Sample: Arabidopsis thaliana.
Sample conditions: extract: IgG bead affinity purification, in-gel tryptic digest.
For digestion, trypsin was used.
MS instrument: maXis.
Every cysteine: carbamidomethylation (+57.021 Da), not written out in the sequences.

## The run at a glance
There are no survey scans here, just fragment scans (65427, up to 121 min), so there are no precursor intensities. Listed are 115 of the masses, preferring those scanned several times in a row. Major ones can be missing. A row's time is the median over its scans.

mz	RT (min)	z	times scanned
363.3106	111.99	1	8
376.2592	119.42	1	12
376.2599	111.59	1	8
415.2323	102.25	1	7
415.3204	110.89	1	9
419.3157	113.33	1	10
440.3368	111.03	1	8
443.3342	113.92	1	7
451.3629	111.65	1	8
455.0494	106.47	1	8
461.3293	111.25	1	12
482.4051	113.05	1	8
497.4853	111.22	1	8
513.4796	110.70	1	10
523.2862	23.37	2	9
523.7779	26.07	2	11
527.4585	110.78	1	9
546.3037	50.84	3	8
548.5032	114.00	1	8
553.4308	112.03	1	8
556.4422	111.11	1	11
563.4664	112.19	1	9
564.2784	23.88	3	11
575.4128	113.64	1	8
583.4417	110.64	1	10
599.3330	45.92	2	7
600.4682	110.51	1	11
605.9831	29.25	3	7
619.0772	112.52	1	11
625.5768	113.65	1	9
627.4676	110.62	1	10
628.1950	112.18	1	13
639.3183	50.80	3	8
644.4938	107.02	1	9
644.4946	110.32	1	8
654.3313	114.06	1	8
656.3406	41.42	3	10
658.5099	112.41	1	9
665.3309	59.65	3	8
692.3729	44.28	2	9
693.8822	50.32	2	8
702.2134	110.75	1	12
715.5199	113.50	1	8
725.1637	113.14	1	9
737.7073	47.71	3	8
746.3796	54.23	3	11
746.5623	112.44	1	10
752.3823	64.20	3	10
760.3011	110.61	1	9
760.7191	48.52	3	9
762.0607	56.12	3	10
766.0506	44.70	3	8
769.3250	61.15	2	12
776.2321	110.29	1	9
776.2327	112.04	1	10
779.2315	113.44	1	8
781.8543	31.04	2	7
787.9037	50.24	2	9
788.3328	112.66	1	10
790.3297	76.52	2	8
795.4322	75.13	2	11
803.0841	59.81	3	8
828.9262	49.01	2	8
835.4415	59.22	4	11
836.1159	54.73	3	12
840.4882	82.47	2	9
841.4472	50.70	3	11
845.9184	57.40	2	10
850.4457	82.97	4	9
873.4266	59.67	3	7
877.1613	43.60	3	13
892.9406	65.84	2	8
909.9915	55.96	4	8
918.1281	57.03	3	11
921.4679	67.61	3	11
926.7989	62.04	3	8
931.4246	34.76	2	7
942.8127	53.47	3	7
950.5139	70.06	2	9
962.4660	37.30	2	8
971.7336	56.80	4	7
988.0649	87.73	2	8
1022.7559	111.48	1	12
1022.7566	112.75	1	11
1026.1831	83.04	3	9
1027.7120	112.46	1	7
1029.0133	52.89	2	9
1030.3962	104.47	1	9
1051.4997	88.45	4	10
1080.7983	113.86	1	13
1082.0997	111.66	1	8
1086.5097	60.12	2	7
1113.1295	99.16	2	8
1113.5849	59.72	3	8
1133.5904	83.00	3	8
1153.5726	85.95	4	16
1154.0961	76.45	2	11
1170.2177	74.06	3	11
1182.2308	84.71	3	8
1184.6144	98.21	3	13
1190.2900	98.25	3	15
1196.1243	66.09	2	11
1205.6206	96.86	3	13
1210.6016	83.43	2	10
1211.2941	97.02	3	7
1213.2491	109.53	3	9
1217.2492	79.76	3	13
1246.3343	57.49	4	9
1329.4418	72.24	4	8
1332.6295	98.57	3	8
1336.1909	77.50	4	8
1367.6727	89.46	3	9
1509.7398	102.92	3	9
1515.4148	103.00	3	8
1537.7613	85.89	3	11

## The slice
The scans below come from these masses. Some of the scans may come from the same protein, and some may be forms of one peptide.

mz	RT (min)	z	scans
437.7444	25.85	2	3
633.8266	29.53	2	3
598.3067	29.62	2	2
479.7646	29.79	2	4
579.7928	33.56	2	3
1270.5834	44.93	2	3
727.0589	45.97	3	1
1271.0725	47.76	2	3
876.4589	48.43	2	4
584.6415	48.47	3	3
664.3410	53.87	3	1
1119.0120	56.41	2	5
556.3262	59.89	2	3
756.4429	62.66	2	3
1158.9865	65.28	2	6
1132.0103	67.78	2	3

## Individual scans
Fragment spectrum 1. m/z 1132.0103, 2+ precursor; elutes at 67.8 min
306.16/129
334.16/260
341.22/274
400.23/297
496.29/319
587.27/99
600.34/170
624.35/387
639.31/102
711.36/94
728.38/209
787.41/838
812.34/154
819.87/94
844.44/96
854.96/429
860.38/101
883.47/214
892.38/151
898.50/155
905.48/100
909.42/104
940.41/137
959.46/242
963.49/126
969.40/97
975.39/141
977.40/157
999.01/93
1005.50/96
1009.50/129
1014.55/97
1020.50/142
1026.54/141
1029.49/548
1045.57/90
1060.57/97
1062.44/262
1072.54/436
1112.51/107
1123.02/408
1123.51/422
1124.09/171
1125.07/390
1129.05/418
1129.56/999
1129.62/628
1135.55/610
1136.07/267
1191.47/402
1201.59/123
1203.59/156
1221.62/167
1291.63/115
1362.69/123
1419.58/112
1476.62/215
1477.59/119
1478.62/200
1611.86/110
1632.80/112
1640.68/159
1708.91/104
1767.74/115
Likeliest peptide: [Delta:H(2)C(2)]-IGIWQYGDIESDDEDTGPAR
Estimated confidence: 85%
Fragment matches: y4 at 400.23, y8 at 860.38, y9 at 975.39, y10 at 1062.44, y11 at 1191.47, y13 at 1419.58, y14 at 1476.62, y16 at 1767.74, y17^2+ at 977.40, b4 at 496.29, b5 at 624.35, b6 at 787.41, b7 at 844.44, b8 at 959.46, b9 at 1072.54, b10 at 1201.59, p-H2O^2+ at 1123.02, p-NH3^2+ at 1123.51

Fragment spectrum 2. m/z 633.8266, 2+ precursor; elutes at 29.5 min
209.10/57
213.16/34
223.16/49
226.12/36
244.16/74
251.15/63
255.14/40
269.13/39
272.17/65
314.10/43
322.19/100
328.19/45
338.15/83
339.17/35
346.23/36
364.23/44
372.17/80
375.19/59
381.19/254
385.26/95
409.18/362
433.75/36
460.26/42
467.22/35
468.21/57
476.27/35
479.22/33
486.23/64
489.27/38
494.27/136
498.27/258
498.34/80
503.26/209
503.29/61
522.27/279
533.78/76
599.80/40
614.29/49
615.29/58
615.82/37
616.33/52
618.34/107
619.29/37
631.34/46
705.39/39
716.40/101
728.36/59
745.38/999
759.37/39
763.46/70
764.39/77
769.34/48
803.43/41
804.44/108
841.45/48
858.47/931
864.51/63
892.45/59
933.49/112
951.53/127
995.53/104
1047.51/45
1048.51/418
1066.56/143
Likeliest peptide: AEAHLLEQAER
Estimated confidence: 99%
Fragment matches: y3 at 375.19, y4 at 503.26, y6 at 745.38, y7 at 858.47, y8 at 995.53, y8^2+ at 498.27, y9 at 1066.56, y9^2+ at 533.78, b4 at 409.18, b5 at 522.27, b7 at 764.39, b8 at 892.45, y4-NH3 at 486.23, y5-H2O at 614.29, y6-NH3 at 728.36, y8-H2O^2+ at 489.27, a4 at 381.19, a5 at 494.27, int(AH) at 209.10, int(HL-CO) at 223.16, int(HL) at 251.15, int(AHL) at 322.19, int(EAH) at 338.15, int(HLL) at 364.23

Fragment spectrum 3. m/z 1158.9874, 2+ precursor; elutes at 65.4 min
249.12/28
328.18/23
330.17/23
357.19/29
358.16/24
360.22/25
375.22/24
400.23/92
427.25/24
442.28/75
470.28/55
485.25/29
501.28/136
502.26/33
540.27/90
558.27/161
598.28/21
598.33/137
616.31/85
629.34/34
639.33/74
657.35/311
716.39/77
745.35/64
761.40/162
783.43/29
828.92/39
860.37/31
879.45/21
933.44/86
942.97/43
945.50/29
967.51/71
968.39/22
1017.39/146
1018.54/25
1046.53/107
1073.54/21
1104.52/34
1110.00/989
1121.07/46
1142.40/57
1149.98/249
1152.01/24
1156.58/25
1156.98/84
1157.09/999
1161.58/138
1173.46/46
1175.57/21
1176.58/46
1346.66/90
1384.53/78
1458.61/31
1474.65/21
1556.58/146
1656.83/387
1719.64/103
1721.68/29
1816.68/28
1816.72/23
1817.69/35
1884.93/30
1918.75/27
Likeliest peptide: IGIWQYGDIES[Phospho]DDEDTGPAR
Estimated confidence: 98%
Fragment matches: y4 at 400.23, y5 at 501.28, y6 at 616.31, y7 at 745.35, y8 at 860.37, y10 at 1142.40, y12 at 1384.53, y14 at 1556.58, y15 at 1719.64, y17^2+ at 1017.39, b4 at 470.28, b5 at 598.33, b6 at 761.40, b8 at 933.44, b9 at 1046.53, b10 at 1175.57, y11-H3PO4 at 1173.46, y14-H3PO4 at 1458.61, b13-H3PO4 at 1474.65, a4 at 442.28, a9 at 1018.54, p-H3PO4^2+ at 1110.00, p-H2O^2+ at 1149.98, int(GIW) at 357.19, int(DIE) at 358.16, int(GIWQ) at 485.25

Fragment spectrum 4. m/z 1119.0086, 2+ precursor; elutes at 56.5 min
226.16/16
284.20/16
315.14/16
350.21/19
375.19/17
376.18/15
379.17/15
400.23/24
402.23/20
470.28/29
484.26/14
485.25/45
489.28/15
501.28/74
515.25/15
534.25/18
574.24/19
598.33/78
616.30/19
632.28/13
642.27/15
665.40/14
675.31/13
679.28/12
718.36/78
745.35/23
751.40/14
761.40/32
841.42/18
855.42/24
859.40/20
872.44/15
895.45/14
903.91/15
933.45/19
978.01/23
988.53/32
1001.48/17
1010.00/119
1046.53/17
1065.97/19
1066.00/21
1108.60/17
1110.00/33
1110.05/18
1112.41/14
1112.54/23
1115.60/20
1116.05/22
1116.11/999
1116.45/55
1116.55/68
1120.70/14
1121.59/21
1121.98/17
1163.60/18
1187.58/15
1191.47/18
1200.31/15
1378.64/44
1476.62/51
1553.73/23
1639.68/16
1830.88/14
Relative to scan 1, the neutral mass is about 26.00 Da lighter. Shared peaks include that scan's y4, y11 and y14. Shifted by that mass: that scan's b4 to 470.28, b5 to 598.33, b6 to 761.40, b8 to 933.45, b9 to 1046.53.
Likeliest peptide: IGIWQYGDIESDDEDTGPAR
Estimated confidence: 99%
Fragment matches: y4 at 400.23, y5 at 501.28, y6 at 616.30, y7 at 745.35, y11 at 1191.47, y14 at 1476.62, y15 at 1639.68, b3 at 284.20, b4 at 470.28, b5 at 598.33, b6 at 761.40, b8 at 933.45, b9 at 1046.53, y5-NH3 at 484.26, p-H2O^2+ at 1110.00

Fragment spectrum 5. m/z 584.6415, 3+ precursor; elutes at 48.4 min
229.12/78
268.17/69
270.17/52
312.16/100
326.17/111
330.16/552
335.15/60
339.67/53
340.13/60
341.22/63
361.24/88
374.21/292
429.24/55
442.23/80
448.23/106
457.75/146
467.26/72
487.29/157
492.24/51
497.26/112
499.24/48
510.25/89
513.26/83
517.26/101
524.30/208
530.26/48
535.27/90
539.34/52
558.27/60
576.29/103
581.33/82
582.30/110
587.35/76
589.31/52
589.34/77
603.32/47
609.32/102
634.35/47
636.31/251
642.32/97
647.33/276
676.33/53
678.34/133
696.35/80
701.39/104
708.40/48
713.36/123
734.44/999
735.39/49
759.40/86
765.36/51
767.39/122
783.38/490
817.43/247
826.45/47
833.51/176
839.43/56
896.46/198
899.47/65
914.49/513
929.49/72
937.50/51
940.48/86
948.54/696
Likeliest peptide: PIDPSVSAAPGLAQLCR
Estimated confidence: 99%
Fragment matches: y2 at 335.15, y3 at 448.23, y4 at 576.29, y5 at 647.33, y7 at 817.43, y8 at 914.49, y8^2+ at 457.75, b3 at 326.17, b5 at 510.25, b6 at 609.32, b7 at 696.35, b8 at 767.39, b5-H2O at 492.24, b7-H2O at 678.34, a6 at 581.33, int(PSVSA) at 442.23, int(PSVSAA) at 513.26

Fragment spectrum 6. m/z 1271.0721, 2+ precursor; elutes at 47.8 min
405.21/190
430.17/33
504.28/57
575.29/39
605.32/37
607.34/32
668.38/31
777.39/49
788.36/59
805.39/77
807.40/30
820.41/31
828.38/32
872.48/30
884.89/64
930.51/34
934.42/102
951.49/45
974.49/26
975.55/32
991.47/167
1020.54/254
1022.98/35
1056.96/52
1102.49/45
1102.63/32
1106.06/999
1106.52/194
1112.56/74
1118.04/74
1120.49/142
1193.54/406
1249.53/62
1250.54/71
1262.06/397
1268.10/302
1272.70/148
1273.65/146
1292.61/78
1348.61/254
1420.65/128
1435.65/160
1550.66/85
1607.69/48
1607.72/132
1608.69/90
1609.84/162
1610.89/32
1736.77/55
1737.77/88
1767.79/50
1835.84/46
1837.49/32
Likeliest peptide: IWENYVEGEEVSN[Deamidated]GNTNTVETR
Estimated confidence: 99%
Fragment matches: y3 at 405.21, y4 at 504.28, y5 at 605.32, y7 at 820.41, y10 at 1106.52, y11 at 1193.54, y12 at 1292.61, y15 at 1607.72, y16 at 1736.77, y17 at 1835.84, y19^2+ at 1056.96, b6 at 805.39, b7 at 934.42, b8 at 991.47, b9 at 1120.49, b10 at 1249.53, b11 at 1348.61, b12 at 1435.65, b13 at 1550.66, b14 at 1607.69, b6-NH3 at 788.36, b9-H2O at 1102.49, p-H2O^2+ at 1262.06, int(WEN) at 430.17, b10 isotope at 1250.54, b14 isotope at 1608.69, y16 isotope at 1737.77

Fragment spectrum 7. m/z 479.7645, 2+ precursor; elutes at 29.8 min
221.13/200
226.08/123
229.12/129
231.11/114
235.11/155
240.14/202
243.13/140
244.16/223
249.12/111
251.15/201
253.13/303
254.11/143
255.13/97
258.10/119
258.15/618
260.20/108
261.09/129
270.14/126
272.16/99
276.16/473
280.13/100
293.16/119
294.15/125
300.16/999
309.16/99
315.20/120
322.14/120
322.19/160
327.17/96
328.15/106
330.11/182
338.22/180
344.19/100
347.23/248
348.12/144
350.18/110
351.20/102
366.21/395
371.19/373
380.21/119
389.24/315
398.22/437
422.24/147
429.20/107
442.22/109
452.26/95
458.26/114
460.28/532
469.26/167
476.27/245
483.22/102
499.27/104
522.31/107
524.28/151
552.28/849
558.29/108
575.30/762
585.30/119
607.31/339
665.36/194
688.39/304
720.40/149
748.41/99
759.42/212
Likeliest peptide: QAALDALEK
Estimated confidence: 98%
Fragment matches: y2 at 276.16, y3 at 389.24, y4 at 460.28, y5 at 575.30, y6 at 688.39, y7 at 759.42, y2-H2O at 258.15, b3-H2O at 253.13, b3-NH3 at 254.11, b6-H2O at 552.28, b7-H2O at 665.36, int(ALD) at 300.16, int(AALD) at 371.19, int(DALE) at 429.20

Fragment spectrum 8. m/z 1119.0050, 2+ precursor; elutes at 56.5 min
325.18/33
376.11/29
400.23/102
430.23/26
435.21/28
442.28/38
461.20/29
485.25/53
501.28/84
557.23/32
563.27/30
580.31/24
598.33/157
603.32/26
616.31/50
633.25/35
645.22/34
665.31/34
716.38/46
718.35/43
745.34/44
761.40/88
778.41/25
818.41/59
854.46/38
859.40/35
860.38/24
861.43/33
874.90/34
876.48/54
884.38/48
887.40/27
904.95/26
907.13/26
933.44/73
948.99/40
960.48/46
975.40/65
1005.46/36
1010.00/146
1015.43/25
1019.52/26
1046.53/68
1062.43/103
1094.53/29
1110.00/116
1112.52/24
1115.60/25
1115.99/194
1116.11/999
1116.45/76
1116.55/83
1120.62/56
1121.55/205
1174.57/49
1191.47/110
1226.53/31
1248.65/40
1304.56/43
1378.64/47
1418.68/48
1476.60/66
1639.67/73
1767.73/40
Same precursor as scan 4 and at about the same time. Shared peaks include that scan's b9, y4, y5, y6, y7, y11, y14 and y15.
Likeliest peptide: IGIWQYGDIESDDEDTGPAR
Estimated confidence: 99%
Fragment matches: y4 at 400.23, y5 at 501.28, y6 at 616.31, y7 at 745.34, y8 at 860.38, y9 at 975.40, y10 at 1062.43, y11 at 1191.47, y12 at 1304.56, y14 at 1476.60, y15 at 1639.67, y16 at 1767.73, y16^2+ at 884.38, b5 at 598.33, b6 at 761.40, b7 at 818.41, b8 at 933.44, b9 at 1046.53, p-H2O^2+ at 1110.00, int(GIWQ) at 485.25

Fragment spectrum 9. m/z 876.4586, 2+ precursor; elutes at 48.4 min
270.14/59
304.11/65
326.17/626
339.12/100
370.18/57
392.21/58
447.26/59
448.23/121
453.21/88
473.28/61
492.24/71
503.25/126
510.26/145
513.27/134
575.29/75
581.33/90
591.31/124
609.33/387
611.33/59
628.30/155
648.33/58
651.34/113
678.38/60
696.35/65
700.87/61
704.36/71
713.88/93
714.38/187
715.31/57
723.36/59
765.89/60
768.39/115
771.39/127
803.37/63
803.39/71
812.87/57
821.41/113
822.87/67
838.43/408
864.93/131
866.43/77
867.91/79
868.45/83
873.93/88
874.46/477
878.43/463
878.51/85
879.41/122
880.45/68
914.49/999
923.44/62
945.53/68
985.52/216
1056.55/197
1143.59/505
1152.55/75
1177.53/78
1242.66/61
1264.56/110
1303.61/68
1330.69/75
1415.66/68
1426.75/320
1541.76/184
The same neutral mass as scan 5, in a different charge state and at about the same time. The peaks in common include that scan's b3, b5, b6, b7, y3 and y8.
Likeliest peptide: PIDPSVSAAPGLAQLCR
Estimated confidence: 99%
Fragment matches: y3 at 448.23, y8 at 914.49, y9 at 985.52, y10 at 1056.55, y11 at 1143.59, y12 at 1242.66, y14 at 1426.75, y14^2+ at 713.88, y15 at 1541.76, y15^2+ at 771.39, b3 at 326.17, b5 at 510.26, b6 at 609.33, b7 at 696.35, b9 at 838.43, b5-H2O at 492.24, b6-H2O at 591.31, a6 at 581.33, int(PSVSAA) at 513.27

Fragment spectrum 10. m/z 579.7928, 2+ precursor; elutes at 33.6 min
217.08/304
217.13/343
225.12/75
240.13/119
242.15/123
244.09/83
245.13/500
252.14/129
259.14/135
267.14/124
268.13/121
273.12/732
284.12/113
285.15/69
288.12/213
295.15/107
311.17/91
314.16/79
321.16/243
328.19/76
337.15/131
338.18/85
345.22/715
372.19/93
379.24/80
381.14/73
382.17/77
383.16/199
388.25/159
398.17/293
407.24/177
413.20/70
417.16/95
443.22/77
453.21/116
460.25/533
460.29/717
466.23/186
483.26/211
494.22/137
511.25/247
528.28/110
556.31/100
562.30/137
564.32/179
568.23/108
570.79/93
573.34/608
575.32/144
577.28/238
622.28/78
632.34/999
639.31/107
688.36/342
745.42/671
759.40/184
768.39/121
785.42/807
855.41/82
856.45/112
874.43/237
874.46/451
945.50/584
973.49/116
Likeliest peptide: no peptide assigned

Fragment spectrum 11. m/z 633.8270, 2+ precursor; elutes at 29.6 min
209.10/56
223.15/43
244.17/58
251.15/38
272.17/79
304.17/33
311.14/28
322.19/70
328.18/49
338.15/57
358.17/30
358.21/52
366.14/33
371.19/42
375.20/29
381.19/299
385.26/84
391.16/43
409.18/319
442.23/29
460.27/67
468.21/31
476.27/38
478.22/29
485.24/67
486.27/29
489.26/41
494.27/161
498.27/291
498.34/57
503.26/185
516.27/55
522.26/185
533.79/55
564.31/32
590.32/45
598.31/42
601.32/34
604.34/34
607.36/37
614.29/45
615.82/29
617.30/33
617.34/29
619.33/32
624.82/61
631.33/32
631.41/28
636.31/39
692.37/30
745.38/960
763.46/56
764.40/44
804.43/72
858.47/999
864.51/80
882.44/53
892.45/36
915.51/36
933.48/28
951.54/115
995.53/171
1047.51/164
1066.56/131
The same precursor as scan 2 and at about the same time. Recurring here: scan 2's y3, y4, y6, y7, y8, y8^2+, y9 and y9^2+.
Likeliest peptide: AEAHLLEQAER
Estimated confidence: 99%
Fragment matches: y3 at 375.20, y4 at 503.26, y6 at 745.38, y7 at 858.47, y8 at 995.53, y8^2+ at 498.27, y9 at 1066.56, y9^2+ at 533.79, b4 at 409.18, b5 at 522.26, b7 at 764.40, b8 at 892.45, y3-NH3 at 358.17, y5-H2O at 614.29, y8-H2O^2+ at 489.26, b6-H2O at 617.34, a4 at 381.19, a5 at 494.27, p-H2O^2+ at 624.82, int(HL-CO) at 223.15, int(HL) at 251.15, int(AHL) at 322.19, int(EAH) at 338.15, int(LEQ) at 371.19, int(LEQA) at 442.23

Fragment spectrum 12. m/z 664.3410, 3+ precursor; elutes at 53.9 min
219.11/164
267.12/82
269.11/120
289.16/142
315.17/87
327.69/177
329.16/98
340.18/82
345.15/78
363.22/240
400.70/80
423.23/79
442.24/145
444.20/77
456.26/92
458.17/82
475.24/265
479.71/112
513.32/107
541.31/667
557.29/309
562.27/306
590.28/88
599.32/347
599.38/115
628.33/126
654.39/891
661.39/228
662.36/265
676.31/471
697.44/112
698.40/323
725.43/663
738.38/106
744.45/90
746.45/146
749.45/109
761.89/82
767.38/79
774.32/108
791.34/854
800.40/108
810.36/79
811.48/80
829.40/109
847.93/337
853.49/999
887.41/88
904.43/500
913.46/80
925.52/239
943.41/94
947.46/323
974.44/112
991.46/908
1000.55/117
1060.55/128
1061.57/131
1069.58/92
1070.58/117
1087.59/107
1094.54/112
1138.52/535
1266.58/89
Likeliest peptide: RGDIVLAQFSLDNSWNR
Estimated confidence: 99%
Fragment matches: y2 at 289.16, y3 at 475.24, y4 at 562.27, y5 at 676.31, y6 at 791.34, y7 at 904.43, y8 at 991.46, y9 at 1138.52, y10 at 1266.58, b3 at 329.16, b4 at 442.24, b5 at 541.31, b6 at 654.39, b7 at 725.43, b7^2+ at 363.22, b8 at 853.49, b9 at 1000.55, b10 at 1087.59, y6-NH3 at 774.32, y7-NH3^2+ at 444.20, y8-NH3 at 974.44, b10-H2O at 1069.58, a5 at 513.32, b10-H2O isotope at 1070.58

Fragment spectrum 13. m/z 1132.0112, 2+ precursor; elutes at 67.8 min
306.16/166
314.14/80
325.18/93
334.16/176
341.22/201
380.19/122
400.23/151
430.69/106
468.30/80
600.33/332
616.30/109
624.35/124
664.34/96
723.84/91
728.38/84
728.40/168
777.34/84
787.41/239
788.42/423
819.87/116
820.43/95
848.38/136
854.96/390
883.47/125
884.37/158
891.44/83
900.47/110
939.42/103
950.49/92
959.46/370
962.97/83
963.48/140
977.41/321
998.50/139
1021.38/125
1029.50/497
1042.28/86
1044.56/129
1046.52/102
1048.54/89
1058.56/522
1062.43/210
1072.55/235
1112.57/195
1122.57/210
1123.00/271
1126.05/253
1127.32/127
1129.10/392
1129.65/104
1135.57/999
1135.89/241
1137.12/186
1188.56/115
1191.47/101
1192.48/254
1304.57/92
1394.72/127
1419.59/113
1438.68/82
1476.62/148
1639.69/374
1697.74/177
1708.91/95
The same precursor as scan 1 and at about the same time. Shared peaks include scan 1's b8, b9, y4, y10, y11, y13, y14 and y17^2+.
Likeliest peptide: [Delta:H(2)C(2)]-IGIWQYGDIESDDEDTGPAR
Estimated confidence: 80%
Fragment matches: y4 at 400.23, y6 at 616.30, y10 at 1062.43, y11 at 1191.47, y12 at 1304.57, y13 at 1419.59, y14 at 1476.62, y15 at 1639.69, y16^2+ at 884.37, y17^2+ at 977.41, b5 at 624.35, b6 at 787.41, b8 at 959.46, b9 at 1072.55, p-H2O^2+ at 1123.00

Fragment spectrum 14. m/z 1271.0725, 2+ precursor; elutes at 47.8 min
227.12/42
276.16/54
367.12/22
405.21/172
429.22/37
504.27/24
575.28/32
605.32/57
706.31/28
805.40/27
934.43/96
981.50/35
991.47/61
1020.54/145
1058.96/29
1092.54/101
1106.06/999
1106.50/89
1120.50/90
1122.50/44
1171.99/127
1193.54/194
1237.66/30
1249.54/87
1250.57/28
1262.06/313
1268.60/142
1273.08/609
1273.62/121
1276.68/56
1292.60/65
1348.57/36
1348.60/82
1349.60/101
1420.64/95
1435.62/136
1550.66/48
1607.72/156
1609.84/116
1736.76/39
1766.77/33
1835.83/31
Same precursor as scan 6 and at about the same time. Recurring here: that scan's y4, y5, y10, y11, y12, y15, y16 and y17.
Likeliest peptide: IWENYVEGEEVSN[Deamidated]GNTNTVETR
Estimated confidence: 98%
Fragment matches: y2 at 276.16, y3 at 405.21, y4 at 504.27, y5 at 605.32, y9 at 991.47, y10 at 1106.50, y11 at 1193.54, y12 at 1292.60, y15 at 1607.72, y16 at 1736.76, y17 at 1835.83, b3 at 429.22, b5 at 706.31, b6 at 805.40, b7 at 934.43, b9 at 1120.50, b10 at 1249.54, b11 at 1348.60, b12 at 1435.62, b13 at 1550.66, p-H2O^2+ at 1262.06, b11 isotope at 1349.60

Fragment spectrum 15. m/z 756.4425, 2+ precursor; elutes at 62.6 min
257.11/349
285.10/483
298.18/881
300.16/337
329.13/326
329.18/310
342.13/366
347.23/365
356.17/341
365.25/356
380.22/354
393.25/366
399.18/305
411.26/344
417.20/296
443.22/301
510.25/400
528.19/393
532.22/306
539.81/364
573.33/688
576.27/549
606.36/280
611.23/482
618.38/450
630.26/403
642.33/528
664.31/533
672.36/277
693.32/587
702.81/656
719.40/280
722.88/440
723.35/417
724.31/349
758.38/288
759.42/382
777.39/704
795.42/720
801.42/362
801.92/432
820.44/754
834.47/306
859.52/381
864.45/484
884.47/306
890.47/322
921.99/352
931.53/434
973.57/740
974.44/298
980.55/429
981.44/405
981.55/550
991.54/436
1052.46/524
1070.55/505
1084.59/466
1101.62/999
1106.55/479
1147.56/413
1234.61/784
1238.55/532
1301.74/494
Likeliest peptide: [Delta:H(2)C(2)]-IASIQNQLASLSIK
Estimated confidence: 90%
Fragment matches: y3 at 347.23, y6 at 618.38, y8 at 859.52, y9 at 973.57, y10 at 1101.62, y12 at 1301.74, b3 at 298.18, b4 at 411.26, y10-NH3 at 1084.59, b4-H2O at 393.25

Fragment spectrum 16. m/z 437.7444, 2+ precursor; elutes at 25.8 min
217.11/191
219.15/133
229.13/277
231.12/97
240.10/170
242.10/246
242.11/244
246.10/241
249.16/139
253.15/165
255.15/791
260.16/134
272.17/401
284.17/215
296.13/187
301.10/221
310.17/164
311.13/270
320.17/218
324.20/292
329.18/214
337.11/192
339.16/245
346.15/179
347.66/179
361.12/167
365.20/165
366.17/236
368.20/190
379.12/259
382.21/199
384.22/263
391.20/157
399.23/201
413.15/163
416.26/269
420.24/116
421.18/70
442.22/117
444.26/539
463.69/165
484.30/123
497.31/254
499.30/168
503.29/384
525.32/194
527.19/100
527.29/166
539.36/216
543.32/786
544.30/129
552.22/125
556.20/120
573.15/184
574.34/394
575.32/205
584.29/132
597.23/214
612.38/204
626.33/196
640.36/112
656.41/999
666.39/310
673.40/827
Likeliest peptide: AM[Oxidation]IVTAPR
Estimated confidence: 75%
Fragment matches: y2 at 272.17, y4 at 444.26, y5 at 543.32, y6 at 656.41, y2-NH3 at 255.15, y5-H2O at 525.32

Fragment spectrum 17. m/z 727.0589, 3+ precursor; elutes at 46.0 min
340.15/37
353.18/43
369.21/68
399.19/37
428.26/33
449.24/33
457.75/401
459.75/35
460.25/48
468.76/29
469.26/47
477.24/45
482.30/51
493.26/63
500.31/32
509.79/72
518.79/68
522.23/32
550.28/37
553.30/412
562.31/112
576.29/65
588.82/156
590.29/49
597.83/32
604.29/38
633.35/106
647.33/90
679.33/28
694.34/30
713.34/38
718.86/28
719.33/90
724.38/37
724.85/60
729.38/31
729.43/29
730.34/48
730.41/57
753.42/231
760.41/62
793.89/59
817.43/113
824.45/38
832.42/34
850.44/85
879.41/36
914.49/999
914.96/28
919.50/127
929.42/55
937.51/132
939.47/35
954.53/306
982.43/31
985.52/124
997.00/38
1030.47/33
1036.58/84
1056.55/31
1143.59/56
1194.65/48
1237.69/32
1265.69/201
Against scan 5, the neutral mass is about 427.25 Da heavier. Shared peaks include scan 5's y4, y5, y7, y8 and y8^2+. Shifted by that mass: scan 5's b3 to 753.42 (b7 here), b5 to 937.51 (b9 here), b6 to 1036.58 (b10 here), b8 to 1194.65 (b12 here).
Likeliest peptide: SAIRPIDPSVSAAPGLAQLCR
Estimated confidence: 99%
Fragment matches: y4 at 576.29, y5 at 647.33, y6 at 760.41, y7 at 817.43, y8 at 914.49, y8^2+ at 457.75, y9 at 985.52, y9^2+ at 493.26, y10 at 1056.55, y11 at 1143.59, b4 at 428.26, b7 at 753.42, b9 at 937.51, b9^2+ at 469.26, b10 at 1036.58, b10^2+ at 518.79, b11^2+ at 562.31, b12 at 1194.65, b12^2+ at 597.83, b13 at 1265.69, b13^2+ at 633.35, y8-NH3^2+ at 449.24, b9-H2O at 919.50, b9-H2O^2+ at 460.25, b10-H2O^2+ at 509.79, b11-H2O^2+ at 553.30, b12-H2O^2+ at 588.82, a13 at 1237.69, int(DPSV) at 399.19

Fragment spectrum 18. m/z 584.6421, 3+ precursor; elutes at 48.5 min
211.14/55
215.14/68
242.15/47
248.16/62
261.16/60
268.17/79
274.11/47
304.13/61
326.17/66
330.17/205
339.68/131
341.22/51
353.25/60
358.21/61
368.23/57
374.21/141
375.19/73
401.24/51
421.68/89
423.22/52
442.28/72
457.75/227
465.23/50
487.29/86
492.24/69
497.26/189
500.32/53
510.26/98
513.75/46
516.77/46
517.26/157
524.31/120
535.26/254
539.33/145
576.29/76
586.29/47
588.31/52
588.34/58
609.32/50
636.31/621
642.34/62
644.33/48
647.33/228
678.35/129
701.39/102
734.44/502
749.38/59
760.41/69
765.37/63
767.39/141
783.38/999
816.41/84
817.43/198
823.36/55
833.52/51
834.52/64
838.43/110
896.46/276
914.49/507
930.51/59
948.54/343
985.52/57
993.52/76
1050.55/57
The same precursor as scan 5 and at about the same time. The peaks in common include scan 5's b5, b6, b8, y4, y5, y7, y8 and y8^2+.
Likeliest peptide: PIDPSVSAAPGLAQLCR
Estimated confidence: 99%
Fragment matches: y4 at 576.29, y5 at 647.33, y6 at 760.41, y7 at 817.43, y8 at 914.49, y8^2+ at 457.75, y9 at 985.52, b2 at 211.14, b3 at 326.17, b4 at 423.22, b5 at 510.26, b6 at 609.32, b8 at 767.39, b9 at 838.43, b5-H2O at 492.24, b7-H2O at 678.35, b8-H2O at 749.38, int(GLA) at 242.15, int(PGL) at 268.17

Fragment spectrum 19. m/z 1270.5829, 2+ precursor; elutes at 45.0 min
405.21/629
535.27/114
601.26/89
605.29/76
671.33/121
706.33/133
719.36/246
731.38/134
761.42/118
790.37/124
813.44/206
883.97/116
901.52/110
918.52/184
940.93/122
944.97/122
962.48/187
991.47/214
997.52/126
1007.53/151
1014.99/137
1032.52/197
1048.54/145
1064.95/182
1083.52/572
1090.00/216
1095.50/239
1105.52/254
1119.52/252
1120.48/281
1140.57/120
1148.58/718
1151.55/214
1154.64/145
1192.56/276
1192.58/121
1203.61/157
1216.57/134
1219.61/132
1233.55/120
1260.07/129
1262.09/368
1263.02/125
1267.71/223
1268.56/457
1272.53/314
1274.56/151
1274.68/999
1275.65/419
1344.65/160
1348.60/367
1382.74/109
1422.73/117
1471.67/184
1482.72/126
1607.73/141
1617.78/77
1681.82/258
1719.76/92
Compared with scan 6, the neutral mass is about 0.98 Da lighter. Recurring here: scan 6's b8, b9, b11 and y3. Moved by the same mass: that scan's y10 to 1105.52, y11 to 1192.56.
Likeliest peptide: IWENYVEGEEVSNGNTNTVETR
Estimated confidence: 90%
Fragment matches: y3 at 405.21, y6 at 719.36, y10 at 1105.52, y11 at 1192.56, b5 at 706.33, b8 at 991.47, b9 at 1120.48, b11 at 1348.60, p-NH3^2+ at 1262.09

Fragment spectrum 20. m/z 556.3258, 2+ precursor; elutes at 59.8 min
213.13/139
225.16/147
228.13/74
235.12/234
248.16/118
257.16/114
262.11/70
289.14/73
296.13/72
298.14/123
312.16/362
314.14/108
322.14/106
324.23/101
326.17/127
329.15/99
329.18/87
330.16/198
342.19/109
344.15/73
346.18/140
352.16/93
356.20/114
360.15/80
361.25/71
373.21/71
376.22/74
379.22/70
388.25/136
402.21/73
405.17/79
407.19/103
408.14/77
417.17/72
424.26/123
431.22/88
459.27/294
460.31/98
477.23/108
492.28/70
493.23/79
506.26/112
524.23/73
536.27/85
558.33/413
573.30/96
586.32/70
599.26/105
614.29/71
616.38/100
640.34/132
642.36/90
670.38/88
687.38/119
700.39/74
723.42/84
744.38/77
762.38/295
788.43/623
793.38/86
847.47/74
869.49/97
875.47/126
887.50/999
Likeliest peptide: [Delta:H(2)C(2)]-VVVTEVLGGGR
Estimated confidence: 80%
Fragment matches: y5 at 459.27, y6 at 558.33, y7 at 687.38, y8 at 788.43, y9 at 887.50, b2 at 225.16, b3 at 324.23, y4-NH3 at 329.15, y9-H2O at 869.49, int(LGG) at 228.13

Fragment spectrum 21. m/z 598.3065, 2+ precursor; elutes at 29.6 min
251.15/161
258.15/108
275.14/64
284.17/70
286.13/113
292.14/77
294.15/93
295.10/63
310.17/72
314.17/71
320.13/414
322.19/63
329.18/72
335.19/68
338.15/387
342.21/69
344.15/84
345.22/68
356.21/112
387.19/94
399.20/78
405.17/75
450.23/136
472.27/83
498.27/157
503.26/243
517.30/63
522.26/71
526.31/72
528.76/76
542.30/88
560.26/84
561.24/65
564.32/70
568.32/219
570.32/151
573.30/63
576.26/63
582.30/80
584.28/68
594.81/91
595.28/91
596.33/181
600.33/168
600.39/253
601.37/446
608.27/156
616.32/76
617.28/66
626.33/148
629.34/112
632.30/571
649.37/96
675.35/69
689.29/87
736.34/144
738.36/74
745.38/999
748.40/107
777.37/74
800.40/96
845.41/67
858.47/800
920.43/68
Against scan 2, the neutral mass is about 71.04 Da lighter. The peaks in common include scan 2's y4, y6, y7 and y8^2+. Shifted by that mass: scan 2's b4 to 338.15 (b3 here).
Likeliest peptide: EAHLLEQAER
Estimated confidence: 99%
Fragment matches: y4 at 503.26, y5 at 632.30, y6 at 745.38, y7 at 858.47, y8^2+ at 498.27, b3 at 338.15, b5 at 564.32, b3-H2O at 320.13, b6-H2O at 675.35, int(AHL) at 322.19

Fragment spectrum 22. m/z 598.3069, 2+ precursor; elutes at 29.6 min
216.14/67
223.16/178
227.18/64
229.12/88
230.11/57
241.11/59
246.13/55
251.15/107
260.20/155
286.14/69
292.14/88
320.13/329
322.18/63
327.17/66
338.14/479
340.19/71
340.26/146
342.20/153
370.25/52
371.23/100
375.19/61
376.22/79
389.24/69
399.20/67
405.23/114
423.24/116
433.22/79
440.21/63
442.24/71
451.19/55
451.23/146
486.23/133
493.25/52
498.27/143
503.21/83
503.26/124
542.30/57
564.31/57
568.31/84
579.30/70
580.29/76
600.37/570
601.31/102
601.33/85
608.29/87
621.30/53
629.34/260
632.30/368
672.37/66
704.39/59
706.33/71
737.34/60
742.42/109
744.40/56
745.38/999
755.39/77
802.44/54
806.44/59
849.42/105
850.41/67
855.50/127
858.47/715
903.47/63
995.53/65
The same precursor as scan 21 and at about the same time. Shared peaks include that scan's b3, b5, y4, y5, y6, y7 and y8^2+.
Likeliest peptide: EAHLLEQAER
Estimated confidence: 99%
Fragment matches: y3 at 375.19, y4 at 503.26, y5 at 632.30, y6 at 745.38, y7 at 858.47, y8 at 995.53, y8^2+ at 498.27, b3 at 338.14, b4 at 451.23, b5 at 564.31, y4-NH3 at 486.23, b3-H2O at 320.13, b4-H2O at 433.22, int(HL-CO) at 223.16, int(HL) at 251.15, int(AHL) at 322.18

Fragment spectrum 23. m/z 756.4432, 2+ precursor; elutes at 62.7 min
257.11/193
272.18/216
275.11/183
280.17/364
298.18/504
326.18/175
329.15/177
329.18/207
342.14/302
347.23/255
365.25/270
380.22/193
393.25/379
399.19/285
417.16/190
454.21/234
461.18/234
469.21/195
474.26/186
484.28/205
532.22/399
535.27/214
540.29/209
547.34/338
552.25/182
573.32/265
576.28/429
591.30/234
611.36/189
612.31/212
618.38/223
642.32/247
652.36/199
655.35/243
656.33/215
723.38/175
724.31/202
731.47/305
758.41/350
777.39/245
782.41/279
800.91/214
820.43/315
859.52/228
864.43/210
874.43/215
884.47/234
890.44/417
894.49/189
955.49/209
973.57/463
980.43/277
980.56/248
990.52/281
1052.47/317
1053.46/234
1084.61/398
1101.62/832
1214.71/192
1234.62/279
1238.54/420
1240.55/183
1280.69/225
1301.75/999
Same precursor as scan 15 and at about the same time. Shared peaks include that scan's b3, y3, y6, y8, y9, y10 and y12.
Likeliest peptide: [Delta:H(2)C(2)]-IASIQNQLASLSIK
Estimated confidence: 90%
Fragment matches: y3 at 347.23, y5 at 547.34, y6 at 618.38, y7 at 731.47, y8 at 859.52, y9 at 973.57, y10 at 1101.62, y11 at 1214.71, y12 at 1301.75, b3 at 298.18, b8 at 894.49, y10-NH3 at 1084.61, b3-H2O at 280.17, b4-H2O at 393.25, int(SIQ) at 329.18

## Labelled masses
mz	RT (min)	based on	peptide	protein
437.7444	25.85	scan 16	AM[Oxidation]IVTAPR (uncertain)	TSN1, if the peptide is right
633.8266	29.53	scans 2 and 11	AEAHLLEQAER	TSN1
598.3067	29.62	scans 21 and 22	EAHLLEQAER	TSN1
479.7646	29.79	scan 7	QAALDALEK	TSN1 (or a close relative)
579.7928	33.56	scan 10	unassigned	-
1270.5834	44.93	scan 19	IWENYVEGEEVSNGNTNTVETR	TSN1
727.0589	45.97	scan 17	SAIRPIDPSVSAAPGLAQLCR	TSN1
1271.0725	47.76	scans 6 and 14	IWENYVEGEEVSN[Deamidated]GNTNTVETR	TSN1
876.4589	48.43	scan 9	PIDPSVSAAPGLAQLCR	TSN1
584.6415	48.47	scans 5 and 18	PIDPSVSAAPGLAQLCR	TSN1
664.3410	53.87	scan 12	RGDIVLAQFSLDNSWNR	TSN1
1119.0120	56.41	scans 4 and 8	IGIWQYGDIESDDEDTGPAR	TSN1
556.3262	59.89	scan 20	[Delta:H(2)C(2)]-VVVTEVLGGGR (uncertain)	TSN1 (or a close relative), if the peptide is right
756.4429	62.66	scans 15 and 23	[Delta:H(2)C(2)]-IASIQNQLASLSIK	TSN1
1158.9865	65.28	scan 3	IGIWQYGDIES[Phospho]DDEDTGPAR	TSN1
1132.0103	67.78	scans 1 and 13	[Delta:H(2)C(2)]-IGIWQYGDIESDDEDTGPAR	TSN1

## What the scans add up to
- Scans 1, 2, 3, 4, 5, 6, 7, 8, 9, 11, 12, 14, 15, 17, 18, 19, 21, 22 and 23: 9 peptides of Ribonuclease TUDOR 1 (TSN1, Q8VZG7). These scans cover residues 692-702, 711-732, 760-773, 785-801, 835-855, 947-955 and 965-984 of its 991 residues. 1 of the peptides could also come from a close relative. Scans 13, 16 and 20 may belong here too.